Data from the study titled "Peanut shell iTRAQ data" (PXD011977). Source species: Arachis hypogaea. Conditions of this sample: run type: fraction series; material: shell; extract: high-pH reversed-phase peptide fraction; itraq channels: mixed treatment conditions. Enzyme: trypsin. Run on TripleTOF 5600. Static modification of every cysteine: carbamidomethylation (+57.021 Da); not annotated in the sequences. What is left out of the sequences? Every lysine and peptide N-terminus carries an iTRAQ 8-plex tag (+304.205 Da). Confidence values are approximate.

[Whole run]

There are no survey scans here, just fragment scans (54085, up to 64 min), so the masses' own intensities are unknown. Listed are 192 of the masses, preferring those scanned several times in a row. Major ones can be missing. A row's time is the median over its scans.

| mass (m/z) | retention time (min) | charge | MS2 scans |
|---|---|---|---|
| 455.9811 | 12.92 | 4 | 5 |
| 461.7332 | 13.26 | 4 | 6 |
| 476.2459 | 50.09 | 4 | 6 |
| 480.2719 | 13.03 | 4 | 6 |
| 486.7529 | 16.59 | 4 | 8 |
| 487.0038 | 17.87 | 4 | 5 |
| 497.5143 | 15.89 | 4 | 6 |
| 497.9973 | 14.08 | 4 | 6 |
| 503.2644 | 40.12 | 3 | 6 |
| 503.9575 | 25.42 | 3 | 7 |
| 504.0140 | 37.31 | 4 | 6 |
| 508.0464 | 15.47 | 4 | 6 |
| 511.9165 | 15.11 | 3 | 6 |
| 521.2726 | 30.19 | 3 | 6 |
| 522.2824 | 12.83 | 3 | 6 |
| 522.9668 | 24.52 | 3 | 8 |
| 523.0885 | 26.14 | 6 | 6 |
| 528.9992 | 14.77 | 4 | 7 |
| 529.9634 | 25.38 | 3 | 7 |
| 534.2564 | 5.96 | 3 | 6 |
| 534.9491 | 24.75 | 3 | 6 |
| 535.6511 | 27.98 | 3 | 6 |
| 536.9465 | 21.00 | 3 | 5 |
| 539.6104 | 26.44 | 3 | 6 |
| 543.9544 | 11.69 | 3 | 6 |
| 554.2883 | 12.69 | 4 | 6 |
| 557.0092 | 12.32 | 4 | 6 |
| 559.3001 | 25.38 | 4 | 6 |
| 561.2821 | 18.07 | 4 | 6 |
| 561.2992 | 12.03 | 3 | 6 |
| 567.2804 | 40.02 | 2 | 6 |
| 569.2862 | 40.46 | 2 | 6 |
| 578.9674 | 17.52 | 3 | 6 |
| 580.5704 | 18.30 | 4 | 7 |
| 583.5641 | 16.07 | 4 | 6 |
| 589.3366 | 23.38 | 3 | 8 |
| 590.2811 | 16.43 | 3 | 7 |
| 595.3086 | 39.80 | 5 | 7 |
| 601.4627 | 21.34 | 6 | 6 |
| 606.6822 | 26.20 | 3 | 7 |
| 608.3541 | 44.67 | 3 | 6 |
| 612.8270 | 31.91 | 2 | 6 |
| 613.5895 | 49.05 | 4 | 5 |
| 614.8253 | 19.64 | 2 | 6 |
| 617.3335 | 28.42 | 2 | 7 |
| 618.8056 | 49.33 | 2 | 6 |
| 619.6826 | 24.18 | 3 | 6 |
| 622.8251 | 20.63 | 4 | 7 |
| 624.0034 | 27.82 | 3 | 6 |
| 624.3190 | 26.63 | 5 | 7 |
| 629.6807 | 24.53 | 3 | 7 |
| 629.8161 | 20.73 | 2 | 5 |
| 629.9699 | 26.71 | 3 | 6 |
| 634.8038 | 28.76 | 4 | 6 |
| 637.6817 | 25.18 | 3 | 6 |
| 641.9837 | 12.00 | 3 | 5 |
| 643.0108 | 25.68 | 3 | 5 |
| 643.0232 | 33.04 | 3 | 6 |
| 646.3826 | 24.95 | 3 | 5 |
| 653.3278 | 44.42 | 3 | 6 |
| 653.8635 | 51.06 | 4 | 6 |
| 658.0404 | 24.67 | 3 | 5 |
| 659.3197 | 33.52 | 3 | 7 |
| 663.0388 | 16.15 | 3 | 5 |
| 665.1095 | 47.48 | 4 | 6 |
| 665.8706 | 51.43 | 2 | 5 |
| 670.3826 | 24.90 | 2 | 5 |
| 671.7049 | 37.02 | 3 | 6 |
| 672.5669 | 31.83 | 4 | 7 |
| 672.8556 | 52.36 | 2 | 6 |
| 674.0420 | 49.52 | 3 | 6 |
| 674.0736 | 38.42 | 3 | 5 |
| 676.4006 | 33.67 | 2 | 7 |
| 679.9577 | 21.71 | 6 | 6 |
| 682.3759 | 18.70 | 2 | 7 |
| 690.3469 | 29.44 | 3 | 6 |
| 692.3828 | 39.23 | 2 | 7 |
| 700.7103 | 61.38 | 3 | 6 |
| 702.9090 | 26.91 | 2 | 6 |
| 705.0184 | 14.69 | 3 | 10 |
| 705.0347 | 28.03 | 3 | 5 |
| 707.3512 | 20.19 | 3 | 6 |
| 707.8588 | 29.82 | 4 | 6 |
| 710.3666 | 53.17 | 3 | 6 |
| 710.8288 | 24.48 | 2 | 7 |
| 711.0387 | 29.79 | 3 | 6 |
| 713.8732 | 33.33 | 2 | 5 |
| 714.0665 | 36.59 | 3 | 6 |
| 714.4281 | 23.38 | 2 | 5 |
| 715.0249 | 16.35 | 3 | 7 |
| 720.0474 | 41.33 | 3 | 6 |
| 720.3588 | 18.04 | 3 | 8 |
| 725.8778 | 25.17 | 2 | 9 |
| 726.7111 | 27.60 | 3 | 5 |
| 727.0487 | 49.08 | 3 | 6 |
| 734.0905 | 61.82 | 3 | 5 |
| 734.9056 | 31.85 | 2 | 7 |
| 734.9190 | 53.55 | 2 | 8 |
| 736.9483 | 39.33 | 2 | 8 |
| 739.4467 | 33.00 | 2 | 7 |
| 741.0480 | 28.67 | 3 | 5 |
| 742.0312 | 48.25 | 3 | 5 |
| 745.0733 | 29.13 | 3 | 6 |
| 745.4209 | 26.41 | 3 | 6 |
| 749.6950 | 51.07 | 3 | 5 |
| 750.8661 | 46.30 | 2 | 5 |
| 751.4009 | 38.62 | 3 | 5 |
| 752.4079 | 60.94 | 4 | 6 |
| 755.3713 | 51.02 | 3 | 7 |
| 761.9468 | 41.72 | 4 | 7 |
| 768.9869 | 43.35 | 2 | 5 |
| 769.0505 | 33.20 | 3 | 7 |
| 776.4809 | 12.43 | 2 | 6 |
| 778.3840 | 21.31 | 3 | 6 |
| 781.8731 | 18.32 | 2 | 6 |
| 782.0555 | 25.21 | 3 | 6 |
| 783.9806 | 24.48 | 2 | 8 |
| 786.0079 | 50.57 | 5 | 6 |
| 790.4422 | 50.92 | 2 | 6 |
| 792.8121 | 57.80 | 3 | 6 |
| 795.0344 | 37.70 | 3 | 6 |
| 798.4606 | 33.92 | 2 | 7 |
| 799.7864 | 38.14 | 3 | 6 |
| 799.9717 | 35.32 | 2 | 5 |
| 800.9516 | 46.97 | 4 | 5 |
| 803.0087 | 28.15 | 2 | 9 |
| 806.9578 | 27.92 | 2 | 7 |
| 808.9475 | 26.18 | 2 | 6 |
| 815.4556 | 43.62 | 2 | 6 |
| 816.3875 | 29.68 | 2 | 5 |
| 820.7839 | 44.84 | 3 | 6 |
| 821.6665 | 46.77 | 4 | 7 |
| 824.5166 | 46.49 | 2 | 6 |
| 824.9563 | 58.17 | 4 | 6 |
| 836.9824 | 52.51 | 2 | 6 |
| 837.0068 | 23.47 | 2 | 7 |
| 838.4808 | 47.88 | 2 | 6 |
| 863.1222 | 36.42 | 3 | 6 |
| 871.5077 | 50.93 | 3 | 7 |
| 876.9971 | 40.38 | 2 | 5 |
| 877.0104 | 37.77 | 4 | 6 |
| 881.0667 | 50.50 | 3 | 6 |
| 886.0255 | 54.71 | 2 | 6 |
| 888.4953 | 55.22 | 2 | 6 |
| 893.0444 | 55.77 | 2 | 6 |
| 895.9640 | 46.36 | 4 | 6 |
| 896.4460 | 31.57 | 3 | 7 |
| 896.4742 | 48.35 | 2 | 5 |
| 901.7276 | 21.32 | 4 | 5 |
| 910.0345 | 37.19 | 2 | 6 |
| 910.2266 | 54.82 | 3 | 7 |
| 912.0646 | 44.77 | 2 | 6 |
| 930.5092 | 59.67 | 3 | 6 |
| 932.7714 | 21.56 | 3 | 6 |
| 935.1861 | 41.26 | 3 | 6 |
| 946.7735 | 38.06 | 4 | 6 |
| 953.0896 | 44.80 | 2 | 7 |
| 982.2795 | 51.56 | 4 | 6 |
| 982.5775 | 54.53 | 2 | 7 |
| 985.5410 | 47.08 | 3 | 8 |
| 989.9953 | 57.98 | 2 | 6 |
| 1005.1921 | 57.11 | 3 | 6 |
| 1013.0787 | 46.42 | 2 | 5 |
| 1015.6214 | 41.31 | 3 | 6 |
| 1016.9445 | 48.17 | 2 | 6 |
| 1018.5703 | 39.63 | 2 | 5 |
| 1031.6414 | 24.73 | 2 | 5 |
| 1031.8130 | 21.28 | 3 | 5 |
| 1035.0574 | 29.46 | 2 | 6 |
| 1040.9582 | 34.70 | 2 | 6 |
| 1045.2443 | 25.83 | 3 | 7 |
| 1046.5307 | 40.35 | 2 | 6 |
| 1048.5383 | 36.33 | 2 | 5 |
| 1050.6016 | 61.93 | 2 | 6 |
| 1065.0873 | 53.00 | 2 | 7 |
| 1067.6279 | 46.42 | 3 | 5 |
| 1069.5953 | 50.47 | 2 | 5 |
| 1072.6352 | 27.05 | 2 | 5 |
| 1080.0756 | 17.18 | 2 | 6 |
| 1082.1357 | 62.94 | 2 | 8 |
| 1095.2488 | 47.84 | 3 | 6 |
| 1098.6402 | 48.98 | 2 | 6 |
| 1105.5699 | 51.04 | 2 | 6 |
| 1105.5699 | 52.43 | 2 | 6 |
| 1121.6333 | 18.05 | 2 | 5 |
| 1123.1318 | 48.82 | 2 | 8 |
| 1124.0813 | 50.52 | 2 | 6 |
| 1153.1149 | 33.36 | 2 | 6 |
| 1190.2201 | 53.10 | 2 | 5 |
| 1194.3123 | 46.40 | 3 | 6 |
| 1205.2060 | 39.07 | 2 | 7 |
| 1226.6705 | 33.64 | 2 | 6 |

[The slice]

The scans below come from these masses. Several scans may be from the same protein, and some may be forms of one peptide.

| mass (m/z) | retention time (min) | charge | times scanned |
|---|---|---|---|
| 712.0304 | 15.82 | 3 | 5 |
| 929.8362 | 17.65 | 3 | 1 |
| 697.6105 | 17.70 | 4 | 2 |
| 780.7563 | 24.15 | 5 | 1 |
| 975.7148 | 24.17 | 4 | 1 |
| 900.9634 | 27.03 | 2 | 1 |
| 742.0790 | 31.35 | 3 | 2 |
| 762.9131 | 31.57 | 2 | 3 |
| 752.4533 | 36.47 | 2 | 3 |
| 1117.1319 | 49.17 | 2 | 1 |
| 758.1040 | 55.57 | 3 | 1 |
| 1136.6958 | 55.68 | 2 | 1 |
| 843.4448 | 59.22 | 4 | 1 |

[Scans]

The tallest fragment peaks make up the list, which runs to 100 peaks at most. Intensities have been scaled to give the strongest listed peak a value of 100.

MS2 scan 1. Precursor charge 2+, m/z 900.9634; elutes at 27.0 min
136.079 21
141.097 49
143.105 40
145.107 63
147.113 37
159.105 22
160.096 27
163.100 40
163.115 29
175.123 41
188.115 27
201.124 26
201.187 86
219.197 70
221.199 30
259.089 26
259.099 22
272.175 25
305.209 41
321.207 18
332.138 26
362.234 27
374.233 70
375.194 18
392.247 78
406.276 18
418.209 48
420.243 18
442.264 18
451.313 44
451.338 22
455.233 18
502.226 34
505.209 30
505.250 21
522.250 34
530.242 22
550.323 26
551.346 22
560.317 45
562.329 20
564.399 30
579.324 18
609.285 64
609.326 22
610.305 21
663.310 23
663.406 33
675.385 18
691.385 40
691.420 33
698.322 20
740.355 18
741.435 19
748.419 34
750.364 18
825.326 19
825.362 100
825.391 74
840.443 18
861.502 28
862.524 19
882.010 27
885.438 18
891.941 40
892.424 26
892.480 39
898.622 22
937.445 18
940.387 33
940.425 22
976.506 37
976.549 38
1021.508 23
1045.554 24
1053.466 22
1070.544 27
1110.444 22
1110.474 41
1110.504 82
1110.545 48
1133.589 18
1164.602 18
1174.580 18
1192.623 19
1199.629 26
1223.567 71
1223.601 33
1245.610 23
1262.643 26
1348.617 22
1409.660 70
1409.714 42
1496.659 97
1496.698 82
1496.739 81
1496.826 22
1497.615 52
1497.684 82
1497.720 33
Peptide: SWLGLDSESSPYR
Assignment confidence: 99%
Protein: Uncharacterized protein (Ahy_B06g079855, A0A444YGD3)
Marked peaks: y(7) at 825.362; y(8) at 940.387; y(9) at 1053.466; y(10) at 1110.504; y(11) at 1223.601; y(12) at 1409.660; b(1) at 392.247; b(3) at 691.420; b(4) at 748.419; b(5) at 861.502; b(6) at 976.549; b(8) at 1192.623; y(3)-NH3 at 418.209; y(4)-NH3 at 505.250; b(2)-H2O at 560.317; b(7)-H2O at 1045.554; a(2) at 550.323; a(3) at 663.406; precursor-H2O^2 at 891.941; Y immonium at 136.079; intact tag at 305.209

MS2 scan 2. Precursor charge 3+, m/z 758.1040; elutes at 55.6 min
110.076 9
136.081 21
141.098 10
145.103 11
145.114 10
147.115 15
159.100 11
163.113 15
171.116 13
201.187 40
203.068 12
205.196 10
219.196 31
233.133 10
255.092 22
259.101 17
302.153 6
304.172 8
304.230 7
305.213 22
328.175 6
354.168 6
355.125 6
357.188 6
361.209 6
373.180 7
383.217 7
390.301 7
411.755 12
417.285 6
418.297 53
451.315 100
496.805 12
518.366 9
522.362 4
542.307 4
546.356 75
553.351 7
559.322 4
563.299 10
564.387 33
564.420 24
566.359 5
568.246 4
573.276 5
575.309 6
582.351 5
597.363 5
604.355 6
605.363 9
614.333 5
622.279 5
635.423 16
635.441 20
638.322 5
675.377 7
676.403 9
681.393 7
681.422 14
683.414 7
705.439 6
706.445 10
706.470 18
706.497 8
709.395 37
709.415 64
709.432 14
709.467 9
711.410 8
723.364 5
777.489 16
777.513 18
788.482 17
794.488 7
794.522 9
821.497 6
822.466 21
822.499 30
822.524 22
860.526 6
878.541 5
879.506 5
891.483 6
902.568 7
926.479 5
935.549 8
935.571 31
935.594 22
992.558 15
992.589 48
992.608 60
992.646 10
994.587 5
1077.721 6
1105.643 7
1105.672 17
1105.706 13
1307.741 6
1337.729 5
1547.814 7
Peptide: LQYLLGISDSTAAALK
Assignment confidence: 99%
Protein: Protein TIC110 (Ahy_A07g032664, A0A445C7A4)
Marked peaks: y(1) at 451.315; y(3) at 635.441; y(4) at 706.470; y(5) at 777.513; b(1) at 418.297; b(2) at 546.356; b(3) at 709.415; b(4) at 822.499; b(5) at 935.594; b(6) at 992.608; b(7) at 1105.706; b(9) at 1307.741; a(1) at 390.301; a(2) at 518.366; a(3) at 681.422; intact tag at 305.213

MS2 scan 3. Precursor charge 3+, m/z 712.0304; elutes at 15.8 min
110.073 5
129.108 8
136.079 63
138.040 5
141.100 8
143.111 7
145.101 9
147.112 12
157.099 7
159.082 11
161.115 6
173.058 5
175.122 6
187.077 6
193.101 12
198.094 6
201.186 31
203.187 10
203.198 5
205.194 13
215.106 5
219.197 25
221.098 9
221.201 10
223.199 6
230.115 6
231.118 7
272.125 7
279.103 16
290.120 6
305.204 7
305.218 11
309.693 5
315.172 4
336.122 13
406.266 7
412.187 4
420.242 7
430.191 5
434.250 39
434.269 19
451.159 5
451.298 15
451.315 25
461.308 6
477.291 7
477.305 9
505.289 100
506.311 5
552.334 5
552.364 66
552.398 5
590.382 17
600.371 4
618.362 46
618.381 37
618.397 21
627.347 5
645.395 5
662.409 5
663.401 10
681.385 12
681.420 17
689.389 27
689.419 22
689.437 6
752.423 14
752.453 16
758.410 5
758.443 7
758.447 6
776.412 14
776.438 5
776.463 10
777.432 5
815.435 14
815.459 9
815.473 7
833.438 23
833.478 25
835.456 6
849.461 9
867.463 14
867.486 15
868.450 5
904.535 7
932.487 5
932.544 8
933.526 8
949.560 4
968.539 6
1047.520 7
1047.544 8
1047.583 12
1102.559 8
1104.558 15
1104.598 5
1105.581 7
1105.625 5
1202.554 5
Peptide: EAIASGVDGYDAETK
Assignment confidence: 99%
Protein: Protein TIC110 (Ahy_A07g032664, A0A445C7A4)
Marked peaks: y(1) at 451.315; y(2) at 552.364; y(3) at 681.420; y(4) at 752.453; y(5) at 867.463; b(1) at 434.250; b(2) at 505.289; b(3) at 618.381; b(4) at 689.419; b(5) at 776.438; b(6) at 833.478; b(7) at 932.544; b(8) at 1047.544; b(9) at 1104.598; y(3)-H2O at 663.401; y(5)-H2O at 849.461; b(3)-H2O at 600.371; b(5)-H2O at 758.443; b(6)-H2O at 815.459; a(1) at 406.266; a(2) at 477.291; a(3) at 590.382; internal GVD at 272.125; internal DGY at 336.122

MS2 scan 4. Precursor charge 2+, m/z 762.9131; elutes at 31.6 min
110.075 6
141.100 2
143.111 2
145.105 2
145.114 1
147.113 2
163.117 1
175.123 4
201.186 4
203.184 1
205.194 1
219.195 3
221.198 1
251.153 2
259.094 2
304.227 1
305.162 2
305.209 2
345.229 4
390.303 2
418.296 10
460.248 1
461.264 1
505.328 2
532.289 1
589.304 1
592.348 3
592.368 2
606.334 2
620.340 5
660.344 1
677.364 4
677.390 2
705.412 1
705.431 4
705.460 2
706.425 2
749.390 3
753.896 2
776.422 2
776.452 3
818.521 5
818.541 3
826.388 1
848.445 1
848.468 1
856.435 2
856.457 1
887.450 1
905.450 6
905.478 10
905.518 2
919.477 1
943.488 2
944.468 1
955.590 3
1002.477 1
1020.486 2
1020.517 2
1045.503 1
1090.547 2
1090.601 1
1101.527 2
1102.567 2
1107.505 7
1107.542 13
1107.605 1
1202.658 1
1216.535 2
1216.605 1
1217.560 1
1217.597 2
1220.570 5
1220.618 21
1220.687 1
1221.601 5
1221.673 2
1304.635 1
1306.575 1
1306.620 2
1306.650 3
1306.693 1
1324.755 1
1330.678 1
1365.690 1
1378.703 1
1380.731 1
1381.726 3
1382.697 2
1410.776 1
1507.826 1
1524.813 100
Peptide: LSDEVAGNLFR
Assignment confidence: 99%
Protein: Protein TIC110 (Ahy_A07g032664, A0A445C7A4)
Marked peaks: y(5) at 606.334; y(6) at 677.364; y(7) at 776.452; y(8) at 905.478; y(9) at 1020.517; y(10) at 1107.542; b(1) at 418.296; b(2) at 505.328; b(4) at 749.390; b(5) at 848.468; b(8) at 1090.547; y(2)-NH3 at 305.162; y(4)-NH3 at 532.289; y(5)-NH3 at 589.304; y(6)-NH3 at 660.344; a(1) at 390.303; a(3) at 592.368
Apparently also in the isolation window: SSLLLHIDGTSPVAEDIGR [z=3] - y(4) at 460.248; y(8) at 856.457; y(9) at 943.488; b(6) at 955.590

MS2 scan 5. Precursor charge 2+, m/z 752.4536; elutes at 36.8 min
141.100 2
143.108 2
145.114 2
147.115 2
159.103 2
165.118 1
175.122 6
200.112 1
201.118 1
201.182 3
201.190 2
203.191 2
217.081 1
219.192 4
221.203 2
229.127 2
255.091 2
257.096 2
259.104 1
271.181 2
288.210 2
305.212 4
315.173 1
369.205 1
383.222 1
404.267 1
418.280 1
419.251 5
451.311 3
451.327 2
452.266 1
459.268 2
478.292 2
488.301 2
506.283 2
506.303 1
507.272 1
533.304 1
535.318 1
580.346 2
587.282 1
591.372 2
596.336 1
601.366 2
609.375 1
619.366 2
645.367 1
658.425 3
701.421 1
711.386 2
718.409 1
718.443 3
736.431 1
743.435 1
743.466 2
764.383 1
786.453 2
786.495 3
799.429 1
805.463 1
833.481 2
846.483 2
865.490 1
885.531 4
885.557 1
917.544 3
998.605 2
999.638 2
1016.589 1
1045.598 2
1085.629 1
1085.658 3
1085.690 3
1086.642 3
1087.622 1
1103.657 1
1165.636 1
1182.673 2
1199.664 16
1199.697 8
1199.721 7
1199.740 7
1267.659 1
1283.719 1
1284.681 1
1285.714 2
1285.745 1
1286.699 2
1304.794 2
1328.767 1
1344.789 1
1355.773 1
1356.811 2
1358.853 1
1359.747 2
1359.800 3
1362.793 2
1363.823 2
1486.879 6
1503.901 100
Peptide: NSLVQAVSLLR
Assignment confidence: 99%
Protein: Protein TIC110 (Ahy_A07g032664, A0A445C7A4)
Marked peaks: y(1) at 175.122; y(6) at 658.425; y(7) at 786.495; y(8) at 885.557; y(10) at 1085.658; b(1) at 419.251; b(2) at 506.283; b(3) at 619.366; b(4) at 718.443; b(5) at 846.483; b(6) at 917.544; b(7) at 1016.589; b(8) at 1103.657; y(2)-NH3 at 271.181; b(3)-H2O at 601.366; b(4)-NH3 at 701.421; b(7)-H2O at 998.605; b(8)-H2O at 1085.629; b(9)-NH3 at 1199.697; a(2) at 478.292; a(3) at 591.372; precursor-H2O^2 at 743.466; intact tag at 305.212

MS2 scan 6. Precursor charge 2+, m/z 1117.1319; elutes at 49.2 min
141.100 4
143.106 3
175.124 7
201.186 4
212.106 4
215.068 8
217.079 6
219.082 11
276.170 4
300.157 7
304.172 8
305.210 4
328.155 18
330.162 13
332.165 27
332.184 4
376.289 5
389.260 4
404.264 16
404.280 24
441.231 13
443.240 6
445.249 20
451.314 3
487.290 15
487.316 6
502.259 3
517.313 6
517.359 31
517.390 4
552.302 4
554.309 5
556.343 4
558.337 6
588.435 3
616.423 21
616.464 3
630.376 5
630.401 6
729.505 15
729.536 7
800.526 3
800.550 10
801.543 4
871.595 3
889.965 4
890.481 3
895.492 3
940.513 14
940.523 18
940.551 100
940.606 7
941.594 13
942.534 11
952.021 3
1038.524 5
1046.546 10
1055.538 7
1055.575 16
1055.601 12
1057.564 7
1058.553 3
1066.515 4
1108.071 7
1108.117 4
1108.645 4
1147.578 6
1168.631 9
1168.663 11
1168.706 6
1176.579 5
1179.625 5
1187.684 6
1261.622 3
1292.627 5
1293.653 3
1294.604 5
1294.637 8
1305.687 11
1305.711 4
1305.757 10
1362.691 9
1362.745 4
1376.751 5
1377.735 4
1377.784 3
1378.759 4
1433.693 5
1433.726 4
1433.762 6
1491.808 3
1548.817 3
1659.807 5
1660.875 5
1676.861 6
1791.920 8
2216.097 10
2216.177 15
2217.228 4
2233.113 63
Peptide: VLVLAATNTPYALDQAIR
Assignment confidence: 90%
Protein: Vesicle-fusing ATPase (Ahy_A03g017016, A0A445E4Z5)
Marked peaks: y(4) at 487.290; y(9) at 1046.546; y(10) at 1147.578; y(11) at 1261.622; y(12) at 1362.691; y(13) at 1433.726; b(1) at 404.280; b(2) at 517.359; b(3) at 616.423; b(4) at 729.505; b(5) at 800.550; b(6) at 871.595; a(1) at 376.289; a(3) at 588.435; precursor-H2O^2 at 1108.117; precursor-NH3^2 at 1108.645; intact tag at 305.210

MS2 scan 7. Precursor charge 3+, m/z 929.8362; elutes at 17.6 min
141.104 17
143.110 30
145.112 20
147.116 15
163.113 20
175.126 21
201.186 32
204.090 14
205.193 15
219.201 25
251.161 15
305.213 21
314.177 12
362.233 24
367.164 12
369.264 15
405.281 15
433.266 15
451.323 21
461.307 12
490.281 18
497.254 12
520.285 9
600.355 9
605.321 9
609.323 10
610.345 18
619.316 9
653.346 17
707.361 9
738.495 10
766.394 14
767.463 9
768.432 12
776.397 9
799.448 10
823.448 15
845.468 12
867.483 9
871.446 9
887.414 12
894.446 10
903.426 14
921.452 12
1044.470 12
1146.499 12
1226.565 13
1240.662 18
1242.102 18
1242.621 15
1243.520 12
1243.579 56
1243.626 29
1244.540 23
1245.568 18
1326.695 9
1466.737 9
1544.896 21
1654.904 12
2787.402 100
Peptide: GAGHTAAELKPNESYVMFTR
Assignment confidence: 90%
Protein: Serine carboxypeptidase-like (Ahy_A02g007117, A0A445EBW9)
Marked peaks: y(5) at 653.346; y(7) at 903.426; y(10) at 1243.579; b(1) at 362.233; b(2) at 433.266; b(4)^2 at 314.177; b(6) at 799.448; b(10) at 1544.896; y(10)-NH3 at 1226.565; a(2) at 405.281; intact tag at 305.213

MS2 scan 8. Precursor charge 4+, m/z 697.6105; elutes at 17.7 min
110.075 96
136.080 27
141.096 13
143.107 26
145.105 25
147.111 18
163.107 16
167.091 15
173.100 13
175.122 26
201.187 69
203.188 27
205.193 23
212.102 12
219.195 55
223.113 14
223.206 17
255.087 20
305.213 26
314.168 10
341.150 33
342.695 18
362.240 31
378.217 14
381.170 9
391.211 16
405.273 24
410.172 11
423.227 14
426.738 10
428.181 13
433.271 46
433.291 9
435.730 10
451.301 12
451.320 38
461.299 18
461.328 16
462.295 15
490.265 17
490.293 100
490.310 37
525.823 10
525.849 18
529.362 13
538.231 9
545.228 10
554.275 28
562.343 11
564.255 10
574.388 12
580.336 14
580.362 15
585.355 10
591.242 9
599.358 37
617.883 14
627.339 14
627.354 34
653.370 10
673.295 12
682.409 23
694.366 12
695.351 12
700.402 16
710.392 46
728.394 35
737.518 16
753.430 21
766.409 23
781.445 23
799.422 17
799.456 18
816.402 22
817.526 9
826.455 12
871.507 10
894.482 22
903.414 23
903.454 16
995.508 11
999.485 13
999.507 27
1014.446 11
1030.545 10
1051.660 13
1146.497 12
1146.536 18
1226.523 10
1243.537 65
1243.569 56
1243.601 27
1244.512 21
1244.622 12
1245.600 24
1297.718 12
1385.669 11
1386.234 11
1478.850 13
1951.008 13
The same neutral mass as scan 7, in a different charge state and at about the same time. Shared peaks include that scan's b(1), b(2) and y(10).
Peptide: GAGHTAAELKPNESYVMFTR
Assignment confidence: 99%
Protein: Serine carboxypeptidase-like (Ahy_A02g007117, A0A445EBW9)
Marked peaks: y(1) at 175.122; y(3) at 423.227; y(4) at 554.275; y(6) at 816.402; y(7) at 903.454; y(9) at 1146.536; y(10) at 1243.569; y(15)^2 at 1030.545; b(1) at 362.240; b(2) at 433.271; b(3) at 490.293; b(4) at 627.354; b(5) at 728.394; b(6) at 799.422; b(8) at 999.507; b(5)-H2O at 710.392; b(6)-H2O^2 at 391.211; b(7)-H2O^2 at 426.738; a(2) at 405.273; a(3) at 462.295; a(4) at 599.358; a(5) at 700.402; internal AEL at 314.168; internal PNESY at 591.242; intact tag at 305.213

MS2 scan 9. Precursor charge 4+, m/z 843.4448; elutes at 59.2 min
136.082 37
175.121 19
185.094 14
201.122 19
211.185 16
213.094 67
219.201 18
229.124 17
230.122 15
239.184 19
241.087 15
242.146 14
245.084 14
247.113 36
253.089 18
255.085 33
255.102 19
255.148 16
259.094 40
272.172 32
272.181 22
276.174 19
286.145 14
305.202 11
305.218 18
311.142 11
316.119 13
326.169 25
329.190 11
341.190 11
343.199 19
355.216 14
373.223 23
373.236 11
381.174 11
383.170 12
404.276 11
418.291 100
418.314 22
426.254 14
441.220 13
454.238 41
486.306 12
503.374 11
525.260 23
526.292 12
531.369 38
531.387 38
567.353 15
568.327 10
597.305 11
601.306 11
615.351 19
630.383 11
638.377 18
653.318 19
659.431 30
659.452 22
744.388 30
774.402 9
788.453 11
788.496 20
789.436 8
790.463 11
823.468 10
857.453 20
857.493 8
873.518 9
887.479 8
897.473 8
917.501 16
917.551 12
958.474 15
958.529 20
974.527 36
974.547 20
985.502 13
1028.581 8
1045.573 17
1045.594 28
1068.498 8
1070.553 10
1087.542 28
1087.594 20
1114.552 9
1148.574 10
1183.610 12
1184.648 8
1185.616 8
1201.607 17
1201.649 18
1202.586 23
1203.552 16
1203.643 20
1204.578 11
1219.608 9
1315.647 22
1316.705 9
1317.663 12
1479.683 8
Peptide: LLQEEGASSLAPDLQAQIDETLEEITPR
Assignment confidence: 99%
Protein: Uncharacterized protein (Ahy_B06g079855, A0A444YGD3)
Marked peaks: y(1) at 175.121; y(2) at 272.172; y(3) at 373.223; y(4) at 486.306; y(5) at 615.351; y(6) at 744.388; y(8) at 958.529; y(9) at 1087.542; y(10) at 1202.586; b(1) at 418.291; b(2) at 531.387; b(3) at 659.431; b(4) at 788.496; b(6) at 974.547; b(7) at 1045.573; y(2)-NH3 at 255.148; y(9)-NH3 at 1070.553; b(9)-H2O at 1201.649; internal PDL at 326.169

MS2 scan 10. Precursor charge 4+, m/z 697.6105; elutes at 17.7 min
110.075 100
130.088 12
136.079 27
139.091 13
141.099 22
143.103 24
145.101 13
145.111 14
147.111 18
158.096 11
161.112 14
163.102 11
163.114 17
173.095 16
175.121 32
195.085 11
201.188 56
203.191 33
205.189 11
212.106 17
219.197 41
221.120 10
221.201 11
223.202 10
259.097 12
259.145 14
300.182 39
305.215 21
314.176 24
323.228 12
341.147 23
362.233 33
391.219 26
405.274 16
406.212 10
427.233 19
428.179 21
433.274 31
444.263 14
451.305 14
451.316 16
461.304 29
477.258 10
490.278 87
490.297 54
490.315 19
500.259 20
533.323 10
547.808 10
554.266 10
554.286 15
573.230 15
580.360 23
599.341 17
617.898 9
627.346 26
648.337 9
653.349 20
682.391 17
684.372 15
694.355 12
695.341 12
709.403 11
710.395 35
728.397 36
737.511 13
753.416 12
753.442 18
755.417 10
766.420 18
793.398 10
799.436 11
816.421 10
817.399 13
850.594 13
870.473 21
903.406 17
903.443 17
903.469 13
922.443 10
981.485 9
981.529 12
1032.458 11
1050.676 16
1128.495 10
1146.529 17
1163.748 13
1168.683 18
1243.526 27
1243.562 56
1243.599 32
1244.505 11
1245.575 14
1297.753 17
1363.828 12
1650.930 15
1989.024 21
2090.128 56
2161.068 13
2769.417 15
The same precursor as scan 8 and at about the same time. The peaks in common include that scan's b(4), b(5), b(6), y(1), y(4), y(7), y(9) and y(10).
Peptide: GAGHTAAELKPNESYVMFTR
Assignment confidence: 99%
Protein: Serine carboxypeptidase-like (Ahy_A02g007117, A0A445EBW9)
Marked peaks: y(1) at 175.121; y(4) at 554.266; y(5) at 653.349; y(6) at 816.421; y(7) at 903.443; y(9) at 1146.529; y(10) at 1243.562; y(14) at 1989.024; b(1) at 362.233; b(2) at 433.274; b(3) at 490.297; b(4) at 627.346; b(4)^2 at 314.176; b(5) at 728.397; b(6) at 799.436; b(7) at 870.473; b(8)^2 at 500.259; y(2)-NH3 at 259.145; y(3)-NH3 at 406.212; y(9)-H2O at 1128.495; b(5)-H2O at 710.395; b(6)-H2O^2 at 391.219; b(9)-H2O^2 at 547.808; a(2) at 405.274; internal PNE at 341.147; internal PNES at 428.179; intact tag at 305.215

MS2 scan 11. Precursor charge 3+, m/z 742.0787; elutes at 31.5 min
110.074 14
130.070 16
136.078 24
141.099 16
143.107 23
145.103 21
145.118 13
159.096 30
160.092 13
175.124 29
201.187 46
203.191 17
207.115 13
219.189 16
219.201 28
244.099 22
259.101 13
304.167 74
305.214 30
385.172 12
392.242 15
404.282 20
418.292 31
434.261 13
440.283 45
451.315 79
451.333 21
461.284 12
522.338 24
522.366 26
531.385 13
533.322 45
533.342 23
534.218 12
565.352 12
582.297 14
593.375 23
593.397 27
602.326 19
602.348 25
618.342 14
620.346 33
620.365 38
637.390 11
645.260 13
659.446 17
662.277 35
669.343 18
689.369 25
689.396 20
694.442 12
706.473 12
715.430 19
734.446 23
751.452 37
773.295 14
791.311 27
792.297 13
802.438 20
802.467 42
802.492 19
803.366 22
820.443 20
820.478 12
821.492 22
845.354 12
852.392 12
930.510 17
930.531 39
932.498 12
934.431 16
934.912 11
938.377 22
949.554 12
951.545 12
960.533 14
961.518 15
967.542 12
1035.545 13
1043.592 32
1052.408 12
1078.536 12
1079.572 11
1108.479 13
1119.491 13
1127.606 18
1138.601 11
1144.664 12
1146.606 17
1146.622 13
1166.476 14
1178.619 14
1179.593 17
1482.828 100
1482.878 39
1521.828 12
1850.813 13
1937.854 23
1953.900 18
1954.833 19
Peptide: QQGAIQITMQDLAAK
Assignment confidence: 90%
Protein: Vesicle-fusing ATPase (Ahy_A03g017016, A0A445E4Z5)
Marked peaks: y(1) at 451.315; y(3) at 593.397; y(4) at 706.473; y(5) at 821.492; y(6) at 949.554; b(3) at 618.342; b(4) at 689.396; b(5) at 802.467; b(6) at 930.531; b(7) at 1043.592; b(8) at 1144.664; a(2) at 533.342

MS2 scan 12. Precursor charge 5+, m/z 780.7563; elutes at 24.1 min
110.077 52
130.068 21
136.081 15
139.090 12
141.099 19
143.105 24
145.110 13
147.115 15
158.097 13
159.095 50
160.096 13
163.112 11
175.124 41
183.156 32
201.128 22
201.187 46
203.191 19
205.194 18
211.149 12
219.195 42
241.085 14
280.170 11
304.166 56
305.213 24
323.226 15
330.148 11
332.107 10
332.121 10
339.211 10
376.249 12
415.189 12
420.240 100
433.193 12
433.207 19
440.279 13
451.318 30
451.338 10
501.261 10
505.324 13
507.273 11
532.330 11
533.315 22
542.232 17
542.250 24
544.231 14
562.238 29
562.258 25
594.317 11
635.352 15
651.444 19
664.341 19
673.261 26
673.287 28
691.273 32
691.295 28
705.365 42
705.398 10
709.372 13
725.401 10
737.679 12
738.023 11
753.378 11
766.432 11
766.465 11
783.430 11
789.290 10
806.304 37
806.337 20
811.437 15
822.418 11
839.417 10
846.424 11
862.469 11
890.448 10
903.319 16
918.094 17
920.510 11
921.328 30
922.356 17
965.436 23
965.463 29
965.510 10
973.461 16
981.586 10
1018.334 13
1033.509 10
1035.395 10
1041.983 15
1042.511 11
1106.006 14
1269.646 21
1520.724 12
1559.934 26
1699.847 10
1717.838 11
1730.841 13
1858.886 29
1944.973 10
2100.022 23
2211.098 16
Peptide: DIGDWEDTQRPLQSHQPLSEDLNDDEEEER
Assignment confidence: 90%
Protein: Uncharacterized protein (Ahy_B05g078791, A0A444Z810)
Marked peaks: y(2) at 304.166; y(3) at 433.207; y(4) at 562.238; y(5) at 691.295; y(6) at 806.304; y(7) at 921.328; y(8) at 1035.395; b(1) at 420.240; b(2) at 533.315; b(4) at 705.365; b(10) at 1520.724; b(12) at 1730.841; b(13) at 1858.886; b(14)^2 at 973.461; b(16) at 2211.098; b(16)^3 at 737.679; b(21)^3 at 918.094; y(3)-H2O at 415.189; y(4)-H2O at 544.231; y(5)-H2O at 673.287; y(6)-NH3 at 789.290; y(7)-H2O at 903.319; y(8)-NH3 at 1018.334; b(15)-NH3^2 at 1033.509; a(2) at 505.324; internal SED at 332.107; intact tag at 305.213

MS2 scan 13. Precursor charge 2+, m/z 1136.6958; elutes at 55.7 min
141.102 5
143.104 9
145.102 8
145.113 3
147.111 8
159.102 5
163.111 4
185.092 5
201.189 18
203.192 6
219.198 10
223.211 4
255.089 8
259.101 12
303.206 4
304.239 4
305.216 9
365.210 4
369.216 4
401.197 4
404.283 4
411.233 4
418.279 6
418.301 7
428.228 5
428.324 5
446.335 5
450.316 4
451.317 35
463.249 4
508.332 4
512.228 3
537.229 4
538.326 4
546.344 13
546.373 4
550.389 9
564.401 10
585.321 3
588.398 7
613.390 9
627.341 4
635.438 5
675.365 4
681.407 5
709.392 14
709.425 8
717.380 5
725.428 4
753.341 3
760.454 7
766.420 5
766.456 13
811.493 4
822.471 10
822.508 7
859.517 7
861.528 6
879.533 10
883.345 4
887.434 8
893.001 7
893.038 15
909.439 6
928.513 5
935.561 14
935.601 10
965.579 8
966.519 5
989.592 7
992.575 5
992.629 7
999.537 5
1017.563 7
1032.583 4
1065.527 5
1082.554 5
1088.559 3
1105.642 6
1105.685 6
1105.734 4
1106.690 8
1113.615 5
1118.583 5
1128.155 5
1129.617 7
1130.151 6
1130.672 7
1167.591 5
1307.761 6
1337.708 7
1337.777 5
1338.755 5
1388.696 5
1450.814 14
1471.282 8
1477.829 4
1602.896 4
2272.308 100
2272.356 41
The same neutral mass as scan 2, at another charge and at about the same time. Recurring here: scan 2's b(1), b(3), b(4), b(5), b(7), b(9), y(1) and y(3).
Peptide: LQYLLGISDSTAAALK
Assignment confidence: 99%
Protein: Protein TIC110 (Ahy_A07g032664, A0A445C7A4)
Marked peaks: y(1) at 451.317; y(2) at 564.401; y(3) at 635.438; y(7) at 965.579; y(11) at 1337.777; y(12) at 1450.814; b(1) at 418.301; b(3) at 709.425; b(4) at 822.508; b(5) at 935.601; b(7) at 1105.685; b(9) at 1307.761; y(6)-NH3 at 861.528; b(11)-H2O at 1477.829; precursor-NH3^2 at 1128.155; precursor at 2272.356

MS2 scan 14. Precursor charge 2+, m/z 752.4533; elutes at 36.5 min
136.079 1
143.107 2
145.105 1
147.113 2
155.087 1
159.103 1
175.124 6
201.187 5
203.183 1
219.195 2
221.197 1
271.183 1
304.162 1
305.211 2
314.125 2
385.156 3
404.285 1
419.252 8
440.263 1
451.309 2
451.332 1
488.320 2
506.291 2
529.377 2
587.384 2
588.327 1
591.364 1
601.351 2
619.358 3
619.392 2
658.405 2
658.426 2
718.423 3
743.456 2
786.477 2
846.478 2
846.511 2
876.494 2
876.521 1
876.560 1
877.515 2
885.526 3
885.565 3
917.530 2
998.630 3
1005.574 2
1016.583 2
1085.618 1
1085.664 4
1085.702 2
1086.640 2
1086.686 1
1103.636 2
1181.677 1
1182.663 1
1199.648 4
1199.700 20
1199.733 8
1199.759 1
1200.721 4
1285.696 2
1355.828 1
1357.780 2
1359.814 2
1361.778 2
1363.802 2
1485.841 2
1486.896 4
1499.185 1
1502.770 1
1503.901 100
Same precursor as scan 5 and at about the same time. Recurring here: that scan's b(1), b(2), b(6), b(8), y(6), y(7), y(8) and y(10).
Peptide: NSLVQAVSLLR
Assignment confidence: 99%
Protein: Protein TIC110 (Ahy_A07g032664, A0A445C7A4)
Marked peaks: y(4) at 488.320; y(5) at 587.384; y(6) at 658.426; y(7) at 786.477; y(8) at 885.565; y(9) at 998.630; y(10) at 1085.664; b(1) at 419.252; b(2) at 506.291; b(5) at 846.511; b(6) at 917.530; b(8) at 1103.636; b(3)-H2O at 601.351; b(8)-H2O at 1085.618; b(9)-NH3 at 1199.700; precursor-H2O^2 at 743.456; intact tag at 305.211

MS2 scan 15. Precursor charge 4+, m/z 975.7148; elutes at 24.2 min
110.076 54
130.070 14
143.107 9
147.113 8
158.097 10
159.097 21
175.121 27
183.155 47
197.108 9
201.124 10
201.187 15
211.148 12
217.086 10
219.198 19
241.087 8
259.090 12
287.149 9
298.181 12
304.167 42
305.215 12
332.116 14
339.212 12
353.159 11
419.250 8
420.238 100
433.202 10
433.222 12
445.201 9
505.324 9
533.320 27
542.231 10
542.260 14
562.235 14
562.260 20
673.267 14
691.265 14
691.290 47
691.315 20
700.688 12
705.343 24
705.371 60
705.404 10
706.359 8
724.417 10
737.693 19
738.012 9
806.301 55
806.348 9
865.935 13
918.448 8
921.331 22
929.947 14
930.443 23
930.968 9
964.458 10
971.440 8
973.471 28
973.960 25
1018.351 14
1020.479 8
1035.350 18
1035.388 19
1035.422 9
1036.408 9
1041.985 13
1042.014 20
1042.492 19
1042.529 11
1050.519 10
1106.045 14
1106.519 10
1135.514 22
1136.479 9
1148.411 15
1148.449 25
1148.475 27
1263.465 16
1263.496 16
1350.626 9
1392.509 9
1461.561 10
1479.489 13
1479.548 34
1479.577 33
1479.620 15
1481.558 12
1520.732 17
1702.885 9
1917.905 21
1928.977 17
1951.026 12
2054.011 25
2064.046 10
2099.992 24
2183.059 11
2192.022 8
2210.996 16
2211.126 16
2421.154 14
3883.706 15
Same neutral mass as scan 12, at another charge and at about the same time. Shared peaks include that scan's b(14)^2, b(16)^3, y(2), y(3), y(5), y(6), y(7) and y(8).
Peptide: DIGDWEDTQRPLQSHQPLSEDLNDDEEEER
Assignment confidence: 99%
Protein: Uncharacterized protein (Ahy_B05g078791, A0A444Z810)
Marked peaks: y(1) at 175.121; y(2) at 304.167; y(3) at 433.202; y(5) at 691.290; y(6) at 806.301; y(7) at 921.331; y(8) at 1035.388; y(9) at 1148.475; y(10) at 1263.496; y(12) at 1479.577; b(1) at 420.238; b(2) at 533.320; b(4) at 705.371; b(6) at 1020.479; b(7) at 1135.514; b(10) at 1520.732; b(12)^2 at 865.935; b(13)^2 at 929.947; b(14)^2 at 973.471; b(15)^2 at 1042.014; b(16)^2 at 1106.045; b(16)^3 at 737.693; y(5)-H2O at 673.267; y(8)-NH3 at 1018.351; y(12)-H2O at 1461.561; b(14)-H2O^2 at 964.458; a(2) at 505.324; precursor-NH3^4 at 971.440; internal LS at 201.124; internal EE at 259.090; internal QSH at 353.159; intact tag at 305.215; b(13)^2 M+1 at 930.443

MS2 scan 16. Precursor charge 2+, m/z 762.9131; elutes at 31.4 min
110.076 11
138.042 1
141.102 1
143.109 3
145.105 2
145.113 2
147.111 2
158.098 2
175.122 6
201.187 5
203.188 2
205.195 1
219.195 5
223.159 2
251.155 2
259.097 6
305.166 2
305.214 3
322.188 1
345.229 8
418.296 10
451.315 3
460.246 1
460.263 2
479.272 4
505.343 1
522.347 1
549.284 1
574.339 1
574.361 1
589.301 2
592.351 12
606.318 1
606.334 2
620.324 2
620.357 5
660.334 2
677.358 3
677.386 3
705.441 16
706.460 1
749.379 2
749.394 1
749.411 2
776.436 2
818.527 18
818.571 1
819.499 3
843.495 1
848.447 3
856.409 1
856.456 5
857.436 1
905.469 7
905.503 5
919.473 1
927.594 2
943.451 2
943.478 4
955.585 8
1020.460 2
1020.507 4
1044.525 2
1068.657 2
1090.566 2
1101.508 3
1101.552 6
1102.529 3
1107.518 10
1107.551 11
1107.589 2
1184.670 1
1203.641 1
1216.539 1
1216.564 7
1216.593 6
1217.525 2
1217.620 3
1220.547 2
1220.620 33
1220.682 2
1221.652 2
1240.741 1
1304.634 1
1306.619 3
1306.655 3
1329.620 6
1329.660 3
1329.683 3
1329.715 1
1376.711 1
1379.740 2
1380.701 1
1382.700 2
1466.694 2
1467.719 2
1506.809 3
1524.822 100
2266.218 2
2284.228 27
The same precursor as scan 4 and at about the same time. The peaks in common include that scan's b(1), b(4), b(8), y(5), y(7), y(8), y(9) and y(10).
Peptide: LSDEVAGNLFR
Assignment confidence: 90%
Protein: Protein TIC110 (Ahy_A07g032664, A0A445C7A4)
Marked peaks: y(1) at 175.122; y(2) at 322.188; y(5) at 606.334; y(6) at 677.386; y(7) at 776.436; y(8) at 905.469; y(9) at 1020.507; y(10) at 1107.551; b(1) at 418.296; b(3) at 620.357; b(4) at 749.394; b(8) at 1090.566; b(9) at 1203.641; y(2)-NH3 at 305.166; y(5)-NH3 at 589.301; y(6)-NH3 at 660.334; a(3) at 592.351; precursor at 1524.822; intact tag at 305.214
Apparently also in the isolation window: SSLLLHIDGTSPVAEDIGR [z=3] - b(2) at 479.272; b(4) at 705.441; b(5) at 818.527; y(8) at 856.456; y(9) at 943.478; b(6) at 955.585; y(10) at 1044.525; y(11) at 1101.552; y(13) at 1329.660

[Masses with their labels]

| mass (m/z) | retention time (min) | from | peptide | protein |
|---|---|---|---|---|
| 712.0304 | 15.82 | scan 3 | EAIASGVDGYDAETK | Protein TIC110 (A0A445C7A4) |
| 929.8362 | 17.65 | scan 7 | GAGHTAAELKPNESYVMFTR | Serine carboxypeptidase-like (A0A445EBW9) |
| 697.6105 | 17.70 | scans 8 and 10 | GAGHTAAELKPNESYVMFTR | Serine carboxypeptidase-like (A0A445EBW9) |
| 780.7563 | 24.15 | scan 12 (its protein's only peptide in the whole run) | DIGDWEDTQRPLQSHQPLSEDLNDDEEEER | Uncharacterized protein (A0A444Z810) (rests on one peptide) |
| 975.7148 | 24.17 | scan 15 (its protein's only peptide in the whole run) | DIGDWEDTQRPLQSHQPLSEDLNDDEEEER | Uncharacterized protein (A0A444Z810) (rests on one peptide) |
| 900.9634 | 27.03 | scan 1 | SWLGLDSESSPYR | Uncharacterized protein (A0A444YGD3) |
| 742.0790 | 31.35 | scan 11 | QQGAIQITMQDLAAK | Vesicle-fusing ATPase (A0A445E4Z5) |
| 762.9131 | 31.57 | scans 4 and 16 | LSDEVAGNLFR | Protein TIC110 (A0A445C7A4) |
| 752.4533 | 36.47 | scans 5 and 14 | NSLVQAVSLLR | Protein TIC110 (A0A445C7A4) |
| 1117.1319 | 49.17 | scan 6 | VLVLAATNTPYALDQAIR | Vesicle-fusing ATPase (A0A445E4Z5) |
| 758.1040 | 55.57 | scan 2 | LQYLLGISDSTAAALK | Protein TIC110 (A0A445C7A4) |
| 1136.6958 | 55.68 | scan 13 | LQYLLGISDSTAAALK | Protein TIC110 (A0A445C7A4) |
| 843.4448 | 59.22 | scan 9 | LLQEEGASSLAPDLQAQIDETLEEITPR | Uncharacterized protein (A0A444YGD3) |

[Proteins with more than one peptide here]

- Scans 1 and 9: 2 peptides of Uncharacterized protein (Ahy_B06g079855, A0A444YGD3). These scans cover residues 238-265 and 417-429 of its 786 residues.
- Scans 2, 3, 4, 5, 13, 14 and 16: 4 peptides of Protein TIC110 (Ahy_A07g032664, A0A445C7A4). These scans cover residues 317-327, 621-635, 966-976 and 1030-1045 of its 1063 residues.
- Scans 6 and 11: 2 peptides of Vesicle-fusing ATPase (Ahy_A03g017016, A0A445E4Z5). These scans cover residues 272-289 and 377-391 of its 437 residues.